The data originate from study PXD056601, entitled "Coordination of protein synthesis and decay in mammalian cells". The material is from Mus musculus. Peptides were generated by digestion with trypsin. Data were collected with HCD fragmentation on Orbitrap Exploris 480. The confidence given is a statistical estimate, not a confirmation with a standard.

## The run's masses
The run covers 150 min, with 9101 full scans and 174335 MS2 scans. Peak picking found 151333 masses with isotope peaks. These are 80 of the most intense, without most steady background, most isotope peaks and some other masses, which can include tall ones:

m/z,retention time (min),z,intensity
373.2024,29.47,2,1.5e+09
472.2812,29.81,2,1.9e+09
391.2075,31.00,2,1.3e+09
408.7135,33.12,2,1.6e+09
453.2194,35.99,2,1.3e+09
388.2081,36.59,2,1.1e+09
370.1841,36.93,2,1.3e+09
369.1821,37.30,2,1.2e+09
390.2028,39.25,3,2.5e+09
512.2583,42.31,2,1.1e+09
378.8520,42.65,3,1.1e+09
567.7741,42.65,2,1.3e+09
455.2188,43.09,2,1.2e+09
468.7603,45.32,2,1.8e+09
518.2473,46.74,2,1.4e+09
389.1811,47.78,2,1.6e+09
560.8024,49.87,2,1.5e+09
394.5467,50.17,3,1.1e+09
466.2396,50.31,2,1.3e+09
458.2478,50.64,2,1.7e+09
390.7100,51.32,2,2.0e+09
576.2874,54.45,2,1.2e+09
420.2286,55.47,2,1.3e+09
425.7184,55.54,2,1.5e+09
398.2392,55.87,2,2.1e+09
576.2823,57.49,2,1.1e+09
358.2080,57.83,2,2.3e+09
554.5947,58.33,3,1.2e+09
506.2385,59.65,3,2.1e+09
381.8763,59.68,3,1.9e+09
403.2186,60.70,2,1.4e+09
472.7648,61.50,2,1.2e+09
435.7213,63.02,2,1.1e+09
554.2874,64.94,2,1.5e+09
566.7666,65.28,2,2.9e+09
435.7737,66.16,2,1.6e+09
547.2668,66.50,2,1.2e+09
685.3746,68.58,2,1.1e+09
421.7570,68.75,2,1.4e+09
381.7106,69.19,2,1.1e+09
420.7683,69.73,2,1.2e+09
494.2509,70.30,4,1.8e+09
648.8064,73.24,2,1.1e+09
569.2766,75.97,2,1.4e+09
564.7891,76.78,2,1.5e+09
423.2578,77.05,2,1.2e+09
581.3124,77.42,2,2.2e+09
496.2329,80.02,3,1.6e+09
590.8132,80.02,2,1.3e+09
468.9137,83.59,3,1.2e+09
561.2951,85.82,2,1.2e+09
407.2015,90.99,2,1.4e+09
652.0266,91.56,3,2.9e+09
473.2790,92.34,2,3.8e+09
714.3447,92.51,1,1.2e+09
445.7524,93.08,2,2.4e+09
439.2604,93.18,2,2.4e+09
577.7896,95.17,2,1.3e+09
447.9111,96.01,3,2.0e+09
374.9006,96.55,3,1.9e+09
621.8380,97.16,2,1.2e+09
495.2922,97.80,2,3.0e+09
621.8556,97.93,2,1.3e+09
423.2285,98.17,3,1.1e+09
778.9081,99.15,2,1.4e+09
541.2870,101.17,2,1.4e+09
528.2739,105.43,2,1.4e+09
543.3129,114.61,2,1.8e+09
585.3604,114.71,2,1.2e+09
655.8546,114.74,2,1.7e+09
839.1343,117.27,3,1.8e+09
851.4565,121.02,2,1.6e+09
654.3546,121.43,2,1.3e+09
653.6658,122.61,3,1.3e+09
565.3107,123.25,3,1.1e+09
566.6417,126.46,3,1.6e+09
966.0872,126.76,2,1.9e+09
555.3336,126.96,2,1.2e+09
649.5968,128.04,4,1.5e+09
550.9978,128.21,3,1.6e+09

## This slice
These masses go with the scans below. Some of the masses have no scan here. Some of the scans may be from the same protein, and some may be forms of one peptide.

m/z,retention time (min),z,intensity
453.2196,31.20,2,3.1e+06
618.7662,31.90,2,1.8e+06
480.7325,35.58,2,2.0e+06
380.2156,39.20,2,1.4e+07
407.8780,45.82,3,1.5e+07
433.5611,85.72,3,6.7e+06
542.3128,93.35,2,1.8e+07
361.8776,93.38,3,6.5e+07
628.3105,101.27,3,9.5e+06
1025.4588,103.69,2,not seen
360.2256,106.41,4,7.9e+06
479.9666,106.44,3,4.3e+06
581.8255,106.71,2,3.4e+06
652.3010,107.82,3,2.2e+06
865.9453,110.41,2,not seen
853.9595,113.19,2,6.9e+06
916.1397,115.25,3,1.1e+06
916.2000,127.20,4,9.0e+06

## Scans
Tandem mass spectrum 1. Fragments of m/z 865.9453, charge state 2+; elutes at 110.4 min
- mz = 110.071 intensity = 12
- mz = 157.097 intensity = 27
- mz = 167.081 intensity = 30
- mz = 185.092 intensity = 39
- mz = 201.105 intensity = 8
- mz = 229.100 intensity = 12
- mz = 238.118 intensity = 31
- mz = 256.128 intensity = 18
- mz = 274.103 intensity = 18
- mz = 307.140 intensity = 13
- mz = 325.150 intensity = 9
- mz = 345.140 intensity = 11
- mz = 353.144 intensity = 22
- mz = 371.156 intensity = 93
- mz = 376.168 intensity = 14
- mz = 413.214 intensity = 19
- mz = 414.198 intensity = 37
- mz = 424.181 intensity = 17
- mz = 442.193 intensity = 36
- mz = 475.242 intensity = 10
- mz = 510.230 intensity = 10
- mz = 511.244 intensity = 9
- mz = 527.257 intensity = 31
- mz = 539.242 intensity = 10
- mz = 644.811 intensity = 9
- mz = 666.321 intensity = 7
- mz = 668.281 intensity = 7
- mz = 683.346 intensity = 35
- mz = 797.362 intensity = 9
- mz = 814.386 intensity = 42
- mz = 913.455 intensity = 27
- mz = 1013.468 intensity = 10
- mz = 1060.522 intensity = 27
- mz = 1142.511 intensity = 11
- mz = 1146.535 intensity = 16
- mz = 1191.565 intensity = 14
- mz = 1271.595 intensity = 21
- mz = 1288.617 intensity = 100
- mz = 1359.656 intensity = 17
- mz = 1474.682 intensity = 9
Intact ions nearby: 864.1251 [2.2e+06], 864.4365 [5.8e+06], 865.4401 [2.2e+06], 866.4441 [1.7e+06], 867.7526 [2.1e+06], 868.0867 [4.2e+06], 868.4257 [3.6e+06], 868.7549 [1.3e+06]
Sequences that fit: no peptide assigned

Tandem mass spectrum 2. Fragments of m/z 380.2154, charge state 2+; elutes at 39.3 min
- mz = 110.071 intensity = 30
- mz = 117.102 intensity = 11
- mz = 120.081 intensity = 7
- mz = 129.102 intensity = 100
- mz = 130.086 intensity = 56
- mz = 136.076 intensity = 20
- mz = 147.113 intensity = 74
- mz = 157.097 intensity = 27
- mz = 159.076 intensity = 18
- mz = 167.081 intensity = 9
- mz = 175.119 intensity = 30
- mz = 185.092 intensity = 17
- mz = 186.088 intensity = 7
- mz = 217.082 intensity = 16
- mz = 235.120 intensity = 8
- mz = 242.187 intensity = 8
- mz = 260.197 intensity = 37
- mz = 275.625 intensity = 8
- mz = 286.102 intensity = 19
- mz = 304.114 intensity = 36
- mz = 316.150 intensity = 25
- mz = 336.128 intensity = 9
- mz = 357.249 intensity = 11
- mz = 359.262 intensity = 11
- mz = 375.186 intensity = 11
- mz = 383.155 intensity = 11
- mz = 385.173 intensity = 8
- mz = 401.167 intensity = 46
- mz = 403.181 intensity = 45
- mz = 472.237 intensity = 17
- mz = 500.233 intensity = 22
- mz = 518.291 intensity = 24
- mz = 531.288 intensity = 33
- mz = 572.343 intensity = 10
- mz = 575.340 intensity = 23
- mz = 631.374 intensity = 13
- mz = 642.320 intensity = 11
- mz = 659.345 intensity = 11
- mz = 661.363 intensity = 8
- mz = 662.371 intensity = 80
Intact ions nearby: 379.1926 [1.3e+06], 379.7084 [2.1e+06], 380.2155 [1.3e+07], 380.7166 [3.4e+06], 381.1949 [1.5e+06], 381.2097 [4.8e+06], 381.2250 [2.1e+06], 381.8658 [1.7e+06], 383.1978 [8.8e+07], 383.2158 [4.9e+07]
Sequences that fit:
1. PSSEVIK (confidence 98%)
Source protein: ELAV-like protein 1 (Elavl1, P70372)
Matched peaks: 129.102 = y1-H2O, 130.086 = y1-NH3, 147.113 = y1, 157.097 = a2, 167.081 = b2-H2O, 185.092 = b2, 217.082 = internal SE, 242.187 = y2-H2O, 260.197 = y2, 286.102 = internal SSE-H2O, 304.114 = internal SSE, 316.150 = internal SEV, 359.262 = y3, 383.155 = b4-H2O, 401.167 = b4, 403.181 = internal SSEV, 472.237 = a5, 500.233 = b5, 575.340 = y5, 662.371 = y6

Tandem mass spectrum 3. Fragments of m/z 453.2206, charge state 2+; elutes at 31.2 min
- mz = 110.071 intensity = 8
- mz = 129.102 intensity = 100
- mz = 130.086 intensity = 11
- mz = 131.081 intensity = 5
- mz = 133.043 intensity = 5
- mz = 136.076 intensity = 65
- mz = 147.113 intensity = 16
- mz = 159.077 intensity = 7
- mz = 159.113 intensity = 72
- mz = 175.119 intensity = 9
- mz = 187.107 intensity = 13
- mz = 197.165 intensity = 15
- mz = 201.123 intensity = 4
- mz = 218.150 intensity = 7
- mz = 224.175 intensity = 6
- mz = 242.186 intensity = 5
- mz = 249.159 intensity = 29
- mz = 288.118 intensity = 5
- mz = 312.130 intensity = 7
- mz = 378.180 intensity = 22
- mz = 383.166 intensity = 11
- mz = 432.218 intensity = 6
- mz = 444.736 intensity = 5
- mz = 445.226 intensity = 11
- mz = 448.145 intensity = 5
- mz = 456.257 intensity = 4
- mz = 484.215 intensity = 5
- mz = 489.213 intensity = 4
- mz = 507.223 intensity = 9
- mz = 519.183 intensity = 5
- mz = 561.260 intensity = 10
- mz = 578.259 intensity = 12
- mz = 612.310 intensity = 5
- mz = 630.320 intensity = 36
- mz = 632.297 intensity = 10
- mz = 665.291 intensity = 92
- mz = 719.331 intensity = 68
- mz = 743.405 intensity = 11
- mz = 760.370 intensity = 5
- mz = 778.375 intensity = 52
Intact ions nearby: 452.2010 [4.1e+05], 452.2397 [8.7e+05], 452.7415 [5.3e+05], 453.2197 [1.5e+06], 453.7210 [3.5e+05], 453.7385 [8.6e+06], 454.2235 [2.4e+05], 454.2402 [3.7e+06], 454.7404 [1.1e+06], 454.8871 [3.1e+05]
Sequences that fit:
1. SVSAEQER (confidence 98%)
Source protein: TBC1 domain family member 17 (Tbc1d17, Q8BYH7)
Matched peaks: 159.113 = a2, 175.119 = y1, 187.107 = b2, 288.118 = internal SAE, 432.218 = y3, 561.260 = y4, 632.297 = y5, 719.331 = y6

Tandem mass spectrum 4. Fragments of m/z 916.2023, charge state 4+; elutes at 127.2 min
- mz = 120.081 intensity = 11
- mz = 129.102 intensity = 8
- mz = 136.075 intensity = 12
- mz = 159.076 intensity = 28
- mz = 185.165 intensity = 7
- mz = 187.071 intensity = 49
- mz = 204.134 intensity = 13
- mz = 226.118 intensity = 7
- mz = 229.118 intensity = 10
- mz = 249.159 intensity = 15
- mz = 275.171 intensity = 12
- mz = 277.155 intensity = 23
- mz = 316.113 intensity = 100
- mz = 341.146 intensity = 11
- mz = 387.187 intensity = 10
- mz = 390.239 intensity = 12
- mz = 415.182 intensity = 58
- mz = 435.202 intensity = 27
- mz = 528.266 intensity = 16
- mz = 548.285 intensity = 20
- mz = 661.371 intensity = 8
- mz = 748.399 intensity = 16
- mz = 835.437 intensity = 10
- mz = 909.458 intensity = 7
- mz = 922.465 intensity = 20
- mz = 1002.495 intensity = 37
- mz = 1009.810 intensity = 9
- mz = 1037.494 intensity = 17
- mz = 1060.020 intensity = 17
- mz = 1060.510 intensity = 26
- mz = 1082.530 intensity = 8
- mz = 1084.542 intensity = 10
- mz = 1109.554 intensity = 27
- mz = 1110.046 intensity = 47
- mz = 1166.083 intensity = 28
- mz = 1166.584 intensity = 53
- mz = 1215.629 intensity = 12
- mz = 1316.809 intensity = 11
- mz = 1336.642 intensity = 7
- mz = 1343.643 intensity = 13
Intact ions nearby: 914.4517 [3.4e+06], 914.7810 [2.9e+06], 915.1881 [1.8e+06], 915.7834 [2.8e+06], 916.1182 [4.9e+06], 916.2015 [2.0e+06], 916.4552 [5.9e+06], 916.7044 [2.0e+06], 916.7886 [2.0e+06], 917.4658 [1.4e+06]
Sequences that fit:
1. LYLVFPQDPSALSDSFHHLQLFDQDSSNVVSR (confidence 60%)
Source protein: TBC1 domain family member 17 (Tbc1d17, Q8BYH7), if the peptide is right
Matched peaks: 120.081 = imm. F, 136.075 = imm. Y, 249.159 = a2, 277.155 = b2, 390.239 = b3, 661.371 = y6, 748.399 = y7, 1084.542 = b19++, 1343.643 = y24++

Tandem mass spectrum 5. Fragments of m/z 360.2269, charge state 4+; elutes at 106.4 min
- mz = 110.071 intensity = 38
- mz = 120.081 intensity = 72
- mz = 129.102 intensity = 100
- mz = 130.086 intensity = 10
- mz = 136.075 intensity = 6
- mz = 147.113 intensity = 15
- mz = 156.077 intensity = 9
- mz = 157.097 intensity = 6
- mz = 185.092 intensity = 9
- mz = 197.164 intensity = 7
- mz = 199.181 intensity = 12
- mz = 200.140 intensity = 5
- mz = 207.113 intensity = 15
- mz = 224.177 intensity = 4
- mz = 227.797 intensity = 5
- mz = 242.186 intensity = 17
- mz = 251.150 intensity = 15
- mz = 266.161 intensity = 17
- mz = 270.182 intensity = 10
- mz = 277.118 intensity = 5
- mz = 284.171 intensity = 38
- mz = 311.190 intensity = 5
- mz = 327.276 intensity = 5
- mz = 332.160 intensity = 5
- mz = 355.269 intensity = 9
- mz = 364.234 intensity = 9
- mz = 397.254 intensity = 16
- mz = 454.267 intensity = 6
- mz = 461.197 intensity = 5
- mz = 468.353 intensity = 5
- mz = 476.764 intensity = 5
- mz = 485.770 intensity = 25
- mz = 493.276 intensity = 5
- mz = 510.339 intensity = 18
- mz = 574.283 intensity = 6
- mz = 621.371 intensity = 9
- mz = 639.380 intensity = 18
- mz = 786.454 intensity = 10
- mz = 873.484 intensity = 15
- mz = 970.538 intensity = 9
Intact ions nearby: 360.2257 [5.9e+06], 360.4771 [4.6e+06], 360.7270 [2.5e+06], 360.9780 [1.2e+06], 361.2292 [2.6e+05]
Sequences that fit:
1. ILKLPSFELLHK (confidence 98%)
Source protein: DNA damage-binding protein 1 (Ddb1, Q3U1J4)
Matched peaks: 110.071 = imm. H, 120.081 = imm. F, 129.102 = y1-H2O, 130.086 = y1-NH3, 147.113 = y1, 157.097 = internal PS-CO, 185.092 = internal PS, 199.181 = a2, 242.186 = internal LK, 251.150 = internal LH, 266.161 = y2-H2O, 277.118 = internal FE, 284.171 = y2, 311.190 = y5-H2O++, 327.276 = a3, 332.160 = internal PSF, 355.269 = b3, 364.234 = internal LLH, 397.254 = y3, 468.353 = b4, 476.764 = y8-H2O++, 485.770 = y8++, 493.276 = internal ELLH, 510.339 = y4, 574.283 = internal PSFEL, 621.371 = y5-H2O, 639.380 = y5, 786.454 = y6, 873.484 = y7, 970.538 = y8

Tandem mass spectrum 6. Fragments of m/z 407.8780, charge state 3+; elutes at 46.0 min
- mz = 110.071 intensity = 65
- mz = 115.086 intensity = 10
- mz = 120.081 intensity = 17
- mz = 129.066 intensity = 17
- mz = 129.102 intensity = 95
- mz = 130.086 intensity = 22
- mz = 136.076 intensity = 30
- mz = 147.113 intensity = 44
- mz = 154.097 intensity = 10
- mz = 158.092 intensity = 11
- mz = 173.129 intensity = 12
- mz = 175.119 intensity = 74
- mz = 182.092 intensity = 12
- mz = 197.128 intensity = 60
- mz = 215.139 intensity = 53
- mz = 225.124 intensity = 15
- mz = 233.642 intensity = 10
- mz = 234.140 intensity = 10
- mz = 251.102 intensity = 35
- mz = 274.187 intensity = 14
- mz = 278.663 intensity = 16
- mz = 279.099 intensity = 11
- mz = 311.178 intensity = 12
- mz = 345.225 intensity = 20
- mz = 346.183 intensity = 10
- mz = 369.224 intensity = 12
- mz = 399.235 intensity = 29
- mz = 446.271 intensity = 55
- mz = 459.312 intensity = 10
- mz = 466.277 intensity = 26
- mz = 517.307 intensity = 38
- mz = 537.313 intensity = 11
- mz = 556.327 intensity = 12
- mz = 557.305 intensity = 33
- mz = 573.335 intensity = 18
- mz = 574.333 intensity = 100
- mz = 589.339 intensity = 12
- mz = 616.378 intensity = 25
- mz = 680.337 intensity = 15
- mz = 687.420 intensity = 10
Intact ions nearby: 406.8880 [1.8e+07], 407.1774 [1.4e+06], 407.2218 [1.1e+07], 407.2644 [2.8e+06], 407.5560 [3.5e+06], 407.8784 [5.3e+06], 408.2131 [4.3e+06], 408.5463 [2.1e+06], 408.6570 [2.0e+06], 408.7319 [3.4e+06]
Sequences that fit: unknown

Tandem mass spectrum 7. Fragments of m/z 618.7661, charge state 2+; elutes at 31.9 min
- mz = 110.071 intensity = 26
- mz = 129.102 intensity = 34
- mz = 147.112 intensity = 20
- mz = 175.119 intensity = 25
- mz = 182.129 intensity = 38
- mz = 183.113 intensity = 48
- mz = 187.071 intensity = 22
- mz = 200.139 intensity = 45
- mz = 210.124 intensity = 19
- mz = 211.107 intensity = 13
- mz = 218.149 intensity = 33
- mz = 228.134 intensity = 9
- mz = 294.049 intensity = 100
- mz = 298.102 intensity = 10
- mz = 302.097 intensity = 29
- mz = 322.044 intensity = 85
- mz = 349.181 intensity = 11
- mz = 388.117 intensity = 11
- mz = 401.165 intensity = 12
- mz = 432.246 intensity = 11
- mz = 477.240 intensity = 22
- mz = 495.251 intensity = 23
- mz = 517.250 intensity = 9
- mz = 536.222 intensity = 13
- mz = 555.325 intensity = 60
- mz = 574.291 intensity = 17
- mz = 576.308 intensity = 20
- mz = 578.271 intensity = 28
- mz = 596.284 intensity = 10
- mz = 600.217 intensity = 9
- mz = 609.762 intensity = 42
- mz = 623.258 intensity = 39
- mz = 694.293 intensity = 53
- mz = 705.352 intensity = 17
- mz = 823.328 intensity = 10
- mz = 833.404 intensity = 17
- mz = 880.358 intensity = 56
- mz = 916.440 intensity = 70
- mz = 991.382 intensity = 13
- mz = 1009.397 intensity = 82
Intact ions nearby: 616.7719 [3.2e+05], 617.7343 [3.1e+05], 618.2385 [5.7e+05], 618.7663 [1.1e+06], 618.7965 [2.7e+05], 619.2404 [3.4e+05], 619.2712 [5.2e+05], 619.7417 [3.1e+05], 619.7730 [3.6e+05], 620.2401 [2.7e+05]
Sequences that fit:
1. QVEGEASC[Carbamidomethyl]NSR (confidence 99%)
Source protein: Activator of 90 kDa heat shock protein ATPase homolog 2 (Ahsa2, Q8N9S3)
Matched peaks: 175.119 = y1, 200.139 = a2, 210.124 = b2-H2O, 211.107 = b2-NH3, 228.134 = b2, 536.222 = y4, 609.762 = parent-H2O++, 623.258 = y5, 694.293 = y6, 823.328 = y7, 880.358 = y8, 991.382 = y9-H2O, 1009.397 = y9
Probably mixed in: QEM[Oxidation]QEVQSSR, 2+, precursor 619.28. Ions: 349.181 = y3, 477.240 = y4, 576.308 = y5, 705.352 = y6, 833.404 = y7

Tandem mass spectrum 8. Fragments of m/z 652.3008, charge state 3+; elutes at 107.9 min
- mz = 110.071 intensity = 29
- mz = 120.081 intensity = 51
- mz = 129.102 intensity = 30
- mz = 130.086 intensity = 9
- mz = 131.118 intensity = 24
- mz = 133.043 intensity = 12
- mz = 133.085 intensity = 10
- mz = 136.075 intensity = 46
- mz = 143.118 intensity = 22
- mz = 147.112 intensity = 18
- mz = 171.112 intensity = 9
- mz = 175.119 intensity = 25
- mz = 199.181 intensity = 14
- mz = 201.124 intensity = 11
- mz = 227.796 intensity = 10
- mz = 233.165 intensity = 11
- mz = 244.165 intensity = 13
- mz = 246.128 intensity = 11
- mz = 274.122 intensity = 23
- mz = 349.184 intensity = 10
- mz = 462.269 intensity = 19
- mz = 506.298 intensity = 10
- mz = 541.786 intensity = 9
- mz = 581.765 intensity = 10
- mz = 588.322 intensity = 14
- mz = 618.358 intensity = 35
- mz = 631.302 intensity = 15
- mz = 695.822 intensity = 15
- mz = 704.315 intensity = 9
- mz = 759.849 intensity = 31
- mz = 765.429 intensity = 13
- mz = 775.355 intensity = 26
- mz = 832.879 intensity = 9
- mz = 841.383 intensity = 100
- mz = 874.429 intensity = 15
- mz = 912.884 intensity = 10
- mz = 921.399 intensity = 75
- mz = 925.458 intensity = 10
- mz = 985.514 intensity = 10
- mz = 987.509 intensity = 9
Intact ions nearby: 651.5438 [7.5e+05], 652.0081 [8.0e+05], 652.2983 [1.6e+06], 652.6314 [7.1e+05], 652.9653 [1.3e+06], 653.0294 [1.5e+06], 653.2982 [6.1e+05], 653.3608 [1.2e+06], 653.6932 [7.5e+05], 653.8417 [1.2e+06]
Sequences that fit: none found

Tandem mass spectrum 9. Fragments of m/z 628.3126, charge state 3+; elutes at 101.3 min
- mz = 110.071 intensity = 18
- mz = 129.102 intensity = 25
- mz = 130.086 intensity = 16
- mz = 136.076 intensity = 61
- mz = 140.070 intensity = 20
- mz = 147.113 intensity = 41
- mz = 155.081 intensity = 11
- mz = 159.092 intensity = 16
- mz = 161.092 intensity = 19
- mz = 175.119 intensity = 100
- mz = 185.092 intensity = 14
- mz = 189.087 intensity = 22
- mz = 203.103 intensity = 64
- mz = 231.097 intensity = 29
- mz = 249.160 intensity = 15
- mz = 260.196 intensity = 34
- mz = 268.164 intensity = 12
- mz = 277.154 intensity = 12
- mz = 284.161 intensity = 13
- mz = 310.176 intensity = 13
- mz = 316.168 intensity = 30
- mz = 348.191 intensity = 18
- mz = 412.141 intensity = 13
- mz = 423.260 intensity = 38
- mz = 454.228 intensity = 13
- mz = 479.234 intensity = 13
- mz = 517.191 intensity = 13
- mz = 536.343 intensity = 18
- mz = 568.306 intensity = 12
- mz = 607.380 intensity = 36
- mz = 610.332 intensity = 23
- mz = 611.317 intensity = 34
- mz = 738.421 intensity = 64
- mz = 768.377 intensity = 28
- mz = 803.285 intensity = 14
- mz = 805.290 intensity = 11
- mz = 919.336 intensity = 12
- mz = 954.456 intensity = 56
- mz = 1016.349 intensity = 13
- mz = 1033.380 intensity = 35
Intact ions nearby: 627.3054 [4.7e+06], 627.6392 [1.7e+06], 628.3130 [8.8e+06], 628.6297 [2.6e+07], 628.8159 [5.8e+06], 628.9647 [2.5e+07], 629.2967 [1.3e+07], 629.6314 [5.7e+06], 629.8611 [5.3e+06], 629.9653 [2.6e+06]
Sequences that fit:
1. C[Carbamidomethyl]NHYNNIMALYLKTK (confidence 40%)
Source protein: DNA damage-binding protein 1 (Ddb1, Q3U1J4), if the peptide is right
Matched peaks: 110.071 = imm. H, 129.102 = y1-H2O, 130.086 = y1-NH3, 136.076 = imm. Y, 147.113 = y1, 412.141 = b3, 803.285 = b6

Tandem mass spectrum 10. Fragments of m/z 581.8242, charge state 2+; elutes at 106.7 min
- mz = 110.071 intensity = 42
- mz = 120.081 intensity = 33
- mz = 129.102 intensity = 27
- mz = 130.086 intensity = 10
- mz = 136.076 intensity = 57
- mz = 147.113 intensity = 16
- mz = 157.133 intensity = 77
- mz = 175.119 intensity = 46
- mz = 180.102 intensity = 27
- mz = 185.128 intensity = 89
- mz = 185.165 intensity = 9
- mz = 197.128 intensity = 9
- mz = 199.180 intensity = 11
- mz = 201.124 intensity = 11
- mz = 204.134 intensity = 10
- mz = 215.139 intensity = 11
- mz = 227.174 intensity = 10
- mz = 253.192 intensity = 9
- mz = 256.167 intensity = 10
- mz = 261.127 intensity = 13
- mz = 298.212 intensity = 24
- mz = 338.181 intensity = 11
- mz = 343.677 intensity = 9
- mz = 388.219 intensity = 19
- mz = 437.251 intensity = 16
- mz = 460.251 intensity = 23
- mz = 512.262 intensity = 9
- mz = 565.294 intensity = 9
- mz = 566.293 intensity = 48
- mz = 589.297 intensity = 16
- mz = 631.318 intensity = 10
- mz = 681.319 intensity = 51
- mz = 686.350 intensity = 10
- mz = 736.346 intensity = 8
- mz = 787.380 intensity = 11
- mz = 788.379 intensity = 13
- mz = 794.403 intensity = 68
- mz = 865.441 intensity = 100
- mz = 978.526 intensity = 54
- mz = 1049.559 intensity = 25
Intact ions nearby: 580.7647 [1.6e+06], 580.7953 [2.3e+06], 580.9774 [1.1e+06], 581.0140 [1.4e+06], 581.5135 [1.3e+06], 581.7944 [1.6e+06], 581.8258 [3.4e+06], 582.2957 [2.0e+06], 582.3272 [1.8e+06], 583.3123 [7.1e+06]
Sequences that fit:
1. LALALDEYVR (confidence 99%)
Source protein: Protein WWC2 (Wwc2, Q6NXJ0)
Matched peaks: 136.076 = imm. Y, 157.133 = a2, 175.119 = y1, 185.128 = b2, 256.167 = internal ALA, 298.212 = b3, 437.251 = y3, 566.293 = y4, 681.319 = y5, 794.403 = y6, 865.441 = y7, 978.526 = y8, 1049.559 = y9

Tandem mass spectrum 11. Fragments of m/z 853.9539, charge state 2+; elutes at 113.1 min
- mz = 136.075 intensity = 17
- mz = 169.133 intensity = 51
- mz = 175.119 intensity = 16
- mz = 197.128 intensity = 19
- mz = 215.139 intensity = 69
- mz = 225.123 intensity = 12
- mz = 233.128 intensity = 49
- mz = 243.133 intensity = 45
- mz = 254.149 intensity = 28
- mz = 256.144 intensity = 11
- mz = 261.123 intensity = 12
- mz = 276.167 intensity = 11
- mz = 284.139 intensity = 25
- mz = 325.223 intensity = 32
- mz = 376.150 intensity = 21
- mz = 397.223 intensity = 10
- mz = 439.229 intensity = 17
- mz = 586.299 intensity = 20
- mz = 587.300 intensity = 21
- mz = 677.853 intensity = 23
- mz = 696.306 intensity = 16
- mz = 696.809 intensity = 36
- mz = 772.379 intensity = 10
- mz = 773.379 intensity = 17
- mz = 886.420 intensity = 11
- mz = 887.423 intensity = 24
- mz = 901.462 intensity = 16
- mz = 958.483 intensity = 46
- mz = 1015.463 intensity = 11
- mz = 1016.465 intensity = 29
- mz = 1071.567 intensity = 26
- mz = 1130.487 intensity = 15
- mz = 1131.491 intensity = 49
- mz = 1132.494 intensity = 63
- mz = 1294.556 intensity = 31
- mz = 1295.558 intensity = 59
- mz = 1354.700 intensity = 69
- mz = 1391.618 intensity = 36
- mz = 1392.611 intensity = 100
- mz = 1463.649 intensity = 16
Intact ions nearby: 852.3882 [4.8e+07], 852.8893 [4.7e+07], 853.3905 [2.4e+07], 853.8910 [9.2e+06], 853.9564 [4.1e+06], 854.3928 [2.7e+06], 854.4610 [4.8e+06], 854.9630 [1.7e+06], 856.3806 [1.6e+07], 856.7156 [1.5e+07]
Sequences that fit:
1. VGPVPWLGPQTDEAIK (confidence 90%)
Source protein: Ferrochelatase, mitochondrial (Fech, P22315)
Matched peaks: 254.149 = b3, 677.853 = y12++, 901.462 = y8, 958.483 = y9, 1071.567 = y10, 1354.700 = y12
Probably mixed in: ELAPYDENWFYTR, 2+, precursor 852.38. Ions: 175.119 = y1, 243.133 = b2, 276.167 = y2, 439.229 = y3, 586.299 = y4, 772.379 = y5, 886.420 = y6, 1015.463 = y7, 1130.487 = y8

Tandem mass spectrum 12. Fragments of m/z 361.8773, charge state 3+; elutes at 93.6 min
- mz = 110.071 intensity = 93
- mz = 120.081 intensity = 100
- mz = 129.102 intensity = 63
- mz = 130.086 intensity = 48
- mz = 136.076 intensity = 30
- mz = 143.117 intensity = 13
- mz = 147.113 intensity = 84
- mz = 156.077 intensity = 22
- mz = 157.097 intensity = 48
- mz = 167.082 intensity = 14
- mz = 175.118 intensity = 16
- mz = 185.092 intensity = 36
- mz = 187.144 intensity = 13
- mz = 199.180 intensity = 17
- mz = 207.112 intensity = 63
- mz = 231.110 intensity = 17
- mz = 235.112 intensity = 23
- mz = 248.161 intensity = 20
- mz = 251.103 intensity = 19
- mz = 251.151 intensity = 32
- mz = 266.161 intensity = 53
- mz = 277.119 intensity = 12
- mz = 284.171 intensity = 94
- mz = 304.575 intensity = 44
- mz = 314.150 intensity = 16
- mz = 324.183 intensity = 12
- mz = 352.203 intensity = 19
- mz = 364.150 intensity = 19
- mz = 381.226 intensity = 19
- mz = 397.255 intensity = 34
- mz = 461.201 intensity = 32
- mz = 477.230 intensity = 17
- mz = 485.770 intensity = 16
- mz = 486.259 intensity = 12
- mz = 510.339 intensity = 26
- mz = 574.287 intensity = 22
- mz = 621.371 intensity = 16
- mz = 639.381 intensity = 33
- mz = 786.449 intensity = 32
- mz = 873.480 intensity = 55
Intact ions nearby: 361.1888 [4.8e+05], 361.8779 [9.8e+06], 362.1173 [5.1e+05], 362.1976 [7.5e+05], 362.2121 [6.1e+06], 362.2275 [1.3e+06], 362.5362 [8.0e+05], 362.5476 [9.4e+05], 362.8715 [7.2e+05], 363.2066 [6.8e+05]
Relative to scan 5, this peptide measures about 354.27 Da lighter. The peaks in common include scan 5's y1, y2, y3, y4, y5, y6, y7 and y8++.
Sequences that fit:
1. LPSFELLHK (confidence 99%)
Source protein: DNA damage-binding protein 1 (Ddb1, Q3U1J4)
Matched peaks: 110.071 = imm. H, 120.081 = imm. F, 129.102 = y1-H2O, 130.086 = y1-NH3, 147.113 = y1, 157.097 = internal PS-CO, 167.082 = internal PS-H2O, 185.092 = internal PS, 251.151 = internal LH, 266.161 = y2-H2O, 277.119 = internal FE, 284.171 = y2, 324.183 = y8+++, 364.150 = internal SFE, 397.255 = y3, 461.201 = internal PSFE, 477.230 = internal SFEL, 485.770 = y8++, 510.339 = y4, 574.287 = b5, 621.371 = y5-H2O, 639.381 = y5, 786.449 = y6, 873.480 = y7

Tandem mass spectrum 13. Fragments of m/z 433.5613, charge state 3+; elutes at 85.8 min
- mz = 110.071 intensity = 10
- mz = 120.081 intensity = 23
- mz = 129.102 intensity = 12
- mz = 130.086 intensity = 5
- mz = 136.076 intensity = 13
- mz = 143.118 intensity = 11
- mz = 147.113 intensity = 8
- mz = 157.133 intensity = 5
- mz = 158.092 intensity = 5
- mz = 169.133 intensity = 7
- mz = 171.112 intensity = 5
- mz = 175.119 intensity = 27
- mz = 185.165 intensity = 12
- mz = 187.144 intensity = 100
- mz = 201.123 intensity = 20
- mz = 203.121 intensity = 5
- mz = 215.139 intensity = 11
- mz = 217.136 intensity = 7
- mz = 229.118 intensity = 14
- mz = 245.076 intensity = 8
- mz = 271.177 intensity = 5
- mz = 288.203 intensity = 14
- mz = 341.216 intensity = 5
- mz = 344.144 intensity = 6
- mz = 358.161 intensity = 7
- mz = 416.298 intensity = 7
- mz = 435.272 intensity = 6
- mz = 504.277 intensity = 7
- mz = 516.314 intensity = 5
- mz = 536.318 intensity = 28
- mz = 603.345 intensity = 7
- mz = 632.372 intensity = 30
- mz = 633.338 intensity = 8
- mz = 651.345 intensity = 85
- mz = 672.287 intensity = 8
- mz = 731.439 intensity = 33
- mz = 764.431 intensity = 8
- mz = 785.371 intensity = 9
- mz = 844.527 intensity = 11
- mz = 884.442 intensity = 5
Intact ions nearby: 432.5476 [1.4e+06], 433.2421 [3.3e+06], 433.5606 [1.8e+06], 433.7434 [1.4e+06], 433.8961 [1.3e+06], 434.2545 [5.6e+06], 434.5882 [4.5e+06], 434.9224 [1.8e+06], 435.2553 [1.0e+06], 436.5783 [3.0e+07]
Sequences that fit:
1. VALMVLC[Carbamidomethyl]EAHR (confidence 90%)
Source protein: Histone-lysine N-methyltransferase EHMT2 (Ehmt2, Q9Z148)
Matched peaks: 110.071 = imm. H, 143.118 = a2, 158.092 = y1-NH3, 171.112 = b2, 175.119 = y1, 672.287 = y5, 785.371 = y6, 884.442 = y7
Probably mixed in: VEDLIVSELRK, 3+, precursor 434.25. Ions: 147.113 = y1, 229.118 = b2, 344.144 = b3, 416.298 = y3, 632.372 = y5, 731.439 = y6, 844.527 = y7

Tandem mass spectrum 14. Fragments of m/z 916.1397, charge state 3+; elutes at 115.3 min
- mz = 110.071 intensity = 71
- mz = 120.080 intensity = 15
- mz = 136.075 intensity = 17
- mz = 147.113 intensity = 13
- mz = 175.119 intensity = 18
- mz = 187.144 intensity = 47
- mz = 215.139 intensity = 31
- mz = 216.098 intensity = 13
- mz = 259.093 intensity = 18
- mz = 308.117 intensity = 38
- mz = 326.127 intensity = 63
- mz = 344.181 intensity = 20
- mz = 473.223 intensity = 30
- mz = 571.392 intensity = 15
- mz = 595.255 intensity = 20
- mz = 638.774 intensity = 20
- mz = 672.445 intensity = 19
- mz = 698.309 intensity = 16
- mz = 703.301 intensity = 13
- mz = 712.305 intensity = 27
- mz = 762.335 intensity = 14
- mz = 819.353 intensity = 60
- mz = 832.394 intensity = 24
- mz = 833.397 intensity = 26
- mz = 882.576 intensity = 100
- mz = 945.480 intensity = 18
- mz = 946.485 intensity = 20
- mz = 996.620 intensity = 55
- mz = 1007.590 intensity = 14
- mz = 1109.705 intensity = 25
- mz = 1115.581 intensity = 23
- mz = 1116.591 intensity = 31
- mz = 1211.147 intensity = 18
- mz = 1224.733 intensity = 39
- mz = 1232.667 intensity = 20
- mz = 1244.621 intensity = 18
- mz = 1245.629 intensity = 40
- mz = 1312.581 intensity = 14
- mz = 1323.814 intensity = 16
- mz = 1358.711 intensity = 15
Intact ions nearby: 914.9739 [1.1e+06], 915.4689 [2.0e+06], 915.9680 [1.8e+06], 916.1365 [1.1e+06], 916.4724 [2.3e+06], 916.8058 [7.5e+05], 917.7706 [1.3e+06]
Sequences that fit:
1. GMHPNKEEHESFVDINPLTGIILR (confidence 90%)
Source protein: Lysosome membrane protein 2 (Scarb2, O35114)
Matched peaks: 110.071 = imm. H, 120.080 = imm. F, 175.119 = y1, 187.144 = internal LT-CO, 215.139 = internal LT, 259.093 = internal EE, 308.117 = b3-H2O, 326.127 = b3, 571.392 = y5, 595.255 = b10++, 638.774 = b11++, 672.445 = y6, 703.301 = b12-H2O++, 712.305 = b12++, 819.353 = b14++, 882.576 = y8, 996.620 = y9, 1109.705 = y10, 1211.147 = y21++, 1224.733 = y11, 1323.814 = y12

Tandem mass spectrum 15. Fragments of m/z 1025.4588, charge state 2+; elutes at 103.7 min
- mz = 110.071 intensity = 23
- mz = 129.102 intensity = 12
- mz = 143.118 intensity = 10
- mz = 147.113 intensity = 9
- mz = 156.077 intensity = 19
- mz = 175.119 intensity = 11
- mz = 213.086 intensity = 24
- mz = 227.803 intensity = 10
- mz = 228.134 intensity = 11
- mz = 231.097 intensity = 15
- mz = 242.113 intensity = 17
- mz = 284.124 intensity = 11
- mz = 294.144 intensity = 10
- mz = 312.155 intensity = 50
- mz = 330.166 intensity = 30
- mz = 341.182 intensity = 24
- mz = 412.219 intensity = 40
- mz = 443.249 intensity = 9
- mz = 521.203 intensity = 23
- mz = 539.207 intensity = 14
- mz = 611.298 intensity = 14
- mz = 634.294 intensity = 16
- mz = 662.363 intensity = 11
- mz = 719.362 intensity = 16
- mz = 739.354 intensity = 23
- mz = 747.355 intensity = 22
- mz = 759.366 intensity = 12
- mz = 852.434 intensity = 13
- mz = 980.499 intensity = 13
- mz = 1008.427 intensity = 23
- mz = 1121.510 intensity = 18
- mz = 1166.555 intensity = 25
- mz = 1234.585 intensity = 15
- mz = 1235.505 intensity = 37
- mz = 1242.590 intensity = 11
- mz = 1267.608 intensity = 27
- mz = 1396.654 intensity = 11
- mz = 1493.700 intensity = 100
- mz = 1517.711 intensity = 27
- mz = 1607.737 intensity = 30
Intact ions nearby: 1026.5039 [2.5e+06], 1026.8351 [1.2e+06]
Sequences that fit:
1. GLSDC[Carbamidomethyl]PGELLC[Carbamidomethyl]EGATDVEK (confidence 90%)
Source protein: Protein WWC2 (Wwc2, Q6NXJ0)
Matched peaks: 129.102 = y1-H2O, 143.118 = a2, 147.113 = y1, 719.362 = y7, 759.366 = y14++, 1008.427 = y9, 1121.510 = y10, 1234.585 = y11, 1517.711 = y14
Probably mixed in: ETVINPETGEQIQSWYR, 2+, precursor 1025.50. Ions: 175.119 = y1, 231.097 = b2, 330.166 = b3, 443.249 = b4, 739.354 = y5, 852.434 = y6, 1166.555 = y9, 1267.608 = y10, 1396.654 = y11, 1493.700 = y12, 1607.737 = y13

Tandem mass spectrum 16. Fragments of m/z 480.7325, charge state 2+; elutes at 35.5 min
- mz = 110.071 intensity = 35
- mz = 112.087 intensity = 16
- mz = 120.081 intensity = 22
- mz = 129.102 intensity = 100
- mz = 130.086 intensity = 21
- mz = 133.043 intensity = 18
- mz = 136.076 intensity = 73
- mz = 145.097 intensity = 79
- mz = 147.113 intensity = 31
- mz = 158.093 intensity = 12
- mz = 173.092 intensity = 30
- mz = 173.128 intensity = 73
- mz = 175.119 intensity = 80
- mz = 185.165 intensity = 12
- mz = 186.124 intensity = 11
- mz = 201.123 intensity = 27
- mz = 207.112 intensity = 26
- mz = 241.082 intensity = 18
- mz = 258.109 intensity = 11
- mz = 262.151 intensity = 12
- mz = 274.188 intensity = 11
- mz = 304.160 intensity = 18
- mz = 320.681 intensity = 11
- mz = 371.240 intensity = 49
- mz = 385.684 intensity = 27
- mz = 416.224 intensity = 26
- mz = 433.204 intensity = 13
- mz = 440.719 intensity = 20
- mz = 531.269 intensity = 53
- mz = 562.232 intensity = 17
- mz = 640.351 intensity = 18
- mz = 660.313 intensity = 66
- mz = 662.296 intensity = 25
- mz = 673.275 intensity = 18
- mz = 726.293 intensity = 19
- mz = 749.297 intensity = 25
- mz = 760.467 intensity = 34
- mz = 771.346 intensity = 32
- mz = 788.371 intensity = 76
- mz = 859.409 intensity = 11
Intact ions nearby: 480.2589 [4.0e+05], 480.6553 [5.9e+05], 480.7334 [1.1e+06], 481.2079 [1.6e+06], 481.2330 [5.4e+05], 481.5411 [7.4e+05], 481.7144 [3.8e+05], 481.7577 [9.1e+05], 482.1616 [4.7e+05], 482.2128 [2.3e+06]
Sequences that fit:
1. TAQEC[Carbamidomethyl]PVR (confidence 99%)
Source protein: Protein WWC2 (Wwc2, Q6NXJ0)
Matched peaks: 112.087 = imm. R-NH3, 133.043 = imm. C(cam), 145.097 = a2, 158.093 = y1-NH3, 173.092 = b2, 175.119 = y1, 258.109 = internal QE, 274.188 = y2, 371.240 = y3, 385.684 = y6-H2O++, 531.269 = y4, 660.313 = y5, 771.346 = y6-NH3, 788.371 = y6, 859.409 = y7

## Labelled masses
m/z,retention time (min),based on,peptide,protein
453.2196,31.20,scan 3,SVSAEQER,Tbc1d17
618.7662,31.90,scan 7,QVEGEASC[Carbamidomethyl]NSR,Ahsa2
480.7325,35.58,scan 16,TAQEC[Carbamidomethyl]PVR,Wwc2
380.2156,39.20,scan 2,PSSEVIK,Elavl1
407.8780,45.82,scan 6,unlabelled,-
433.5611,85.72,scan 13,VALMVLC[Carbamidomethyl]EAHR,Ehmt2
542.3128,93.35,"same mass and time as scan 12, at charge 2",LPSFELLHK,Ddb1
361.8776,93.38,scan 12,LPSFELLHK,Ddb1
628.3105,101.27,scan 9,C[Carbamidomethyl]NHYNNIMALYLKTK (only a guess),"Ddb1, if the peptide is right"
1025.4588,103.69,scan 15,GLSDC[Carbamidomethyl]PGELLC[Carbamidomethyl]EGATDVEK,Wwc2
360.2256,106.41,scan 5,ILKLPSFELLHK,Ddb1
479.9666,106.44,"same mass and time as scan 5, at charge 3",ILKLPSFELLHK,Ddb1
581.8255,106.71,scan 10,LALALDEYVR,Wwc2
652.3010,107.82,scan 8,unlabelled,-
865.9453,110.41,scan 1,unlabelled,-
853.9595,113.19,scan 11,VGPVPWLGPQTDEAIK,Fech
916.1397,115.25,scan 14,GMHPNKEEHESFVDINPLTGIILR,Scarb2
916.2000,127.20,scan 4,LYLVFPQDPSALSDSFHHLQLFDQDSSNVVSR (uncertain),"Tbc1d17, if the peptide is right"

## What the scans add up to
- Scans 5 and 12: 2 peptides of DNA damage-binding protein 1 (Ddb1, Q3U1J4). These scans cover residues 568-579 of its 1140 residues. Scan 9 may belong here too.
- Scans 10, 15 and 16: 3 peptides of Protein WWC2 (Wwc2, Q6NXJ0). These scans cover residues 125-134, 621-639 and 1052-1059 of its 1187 residues.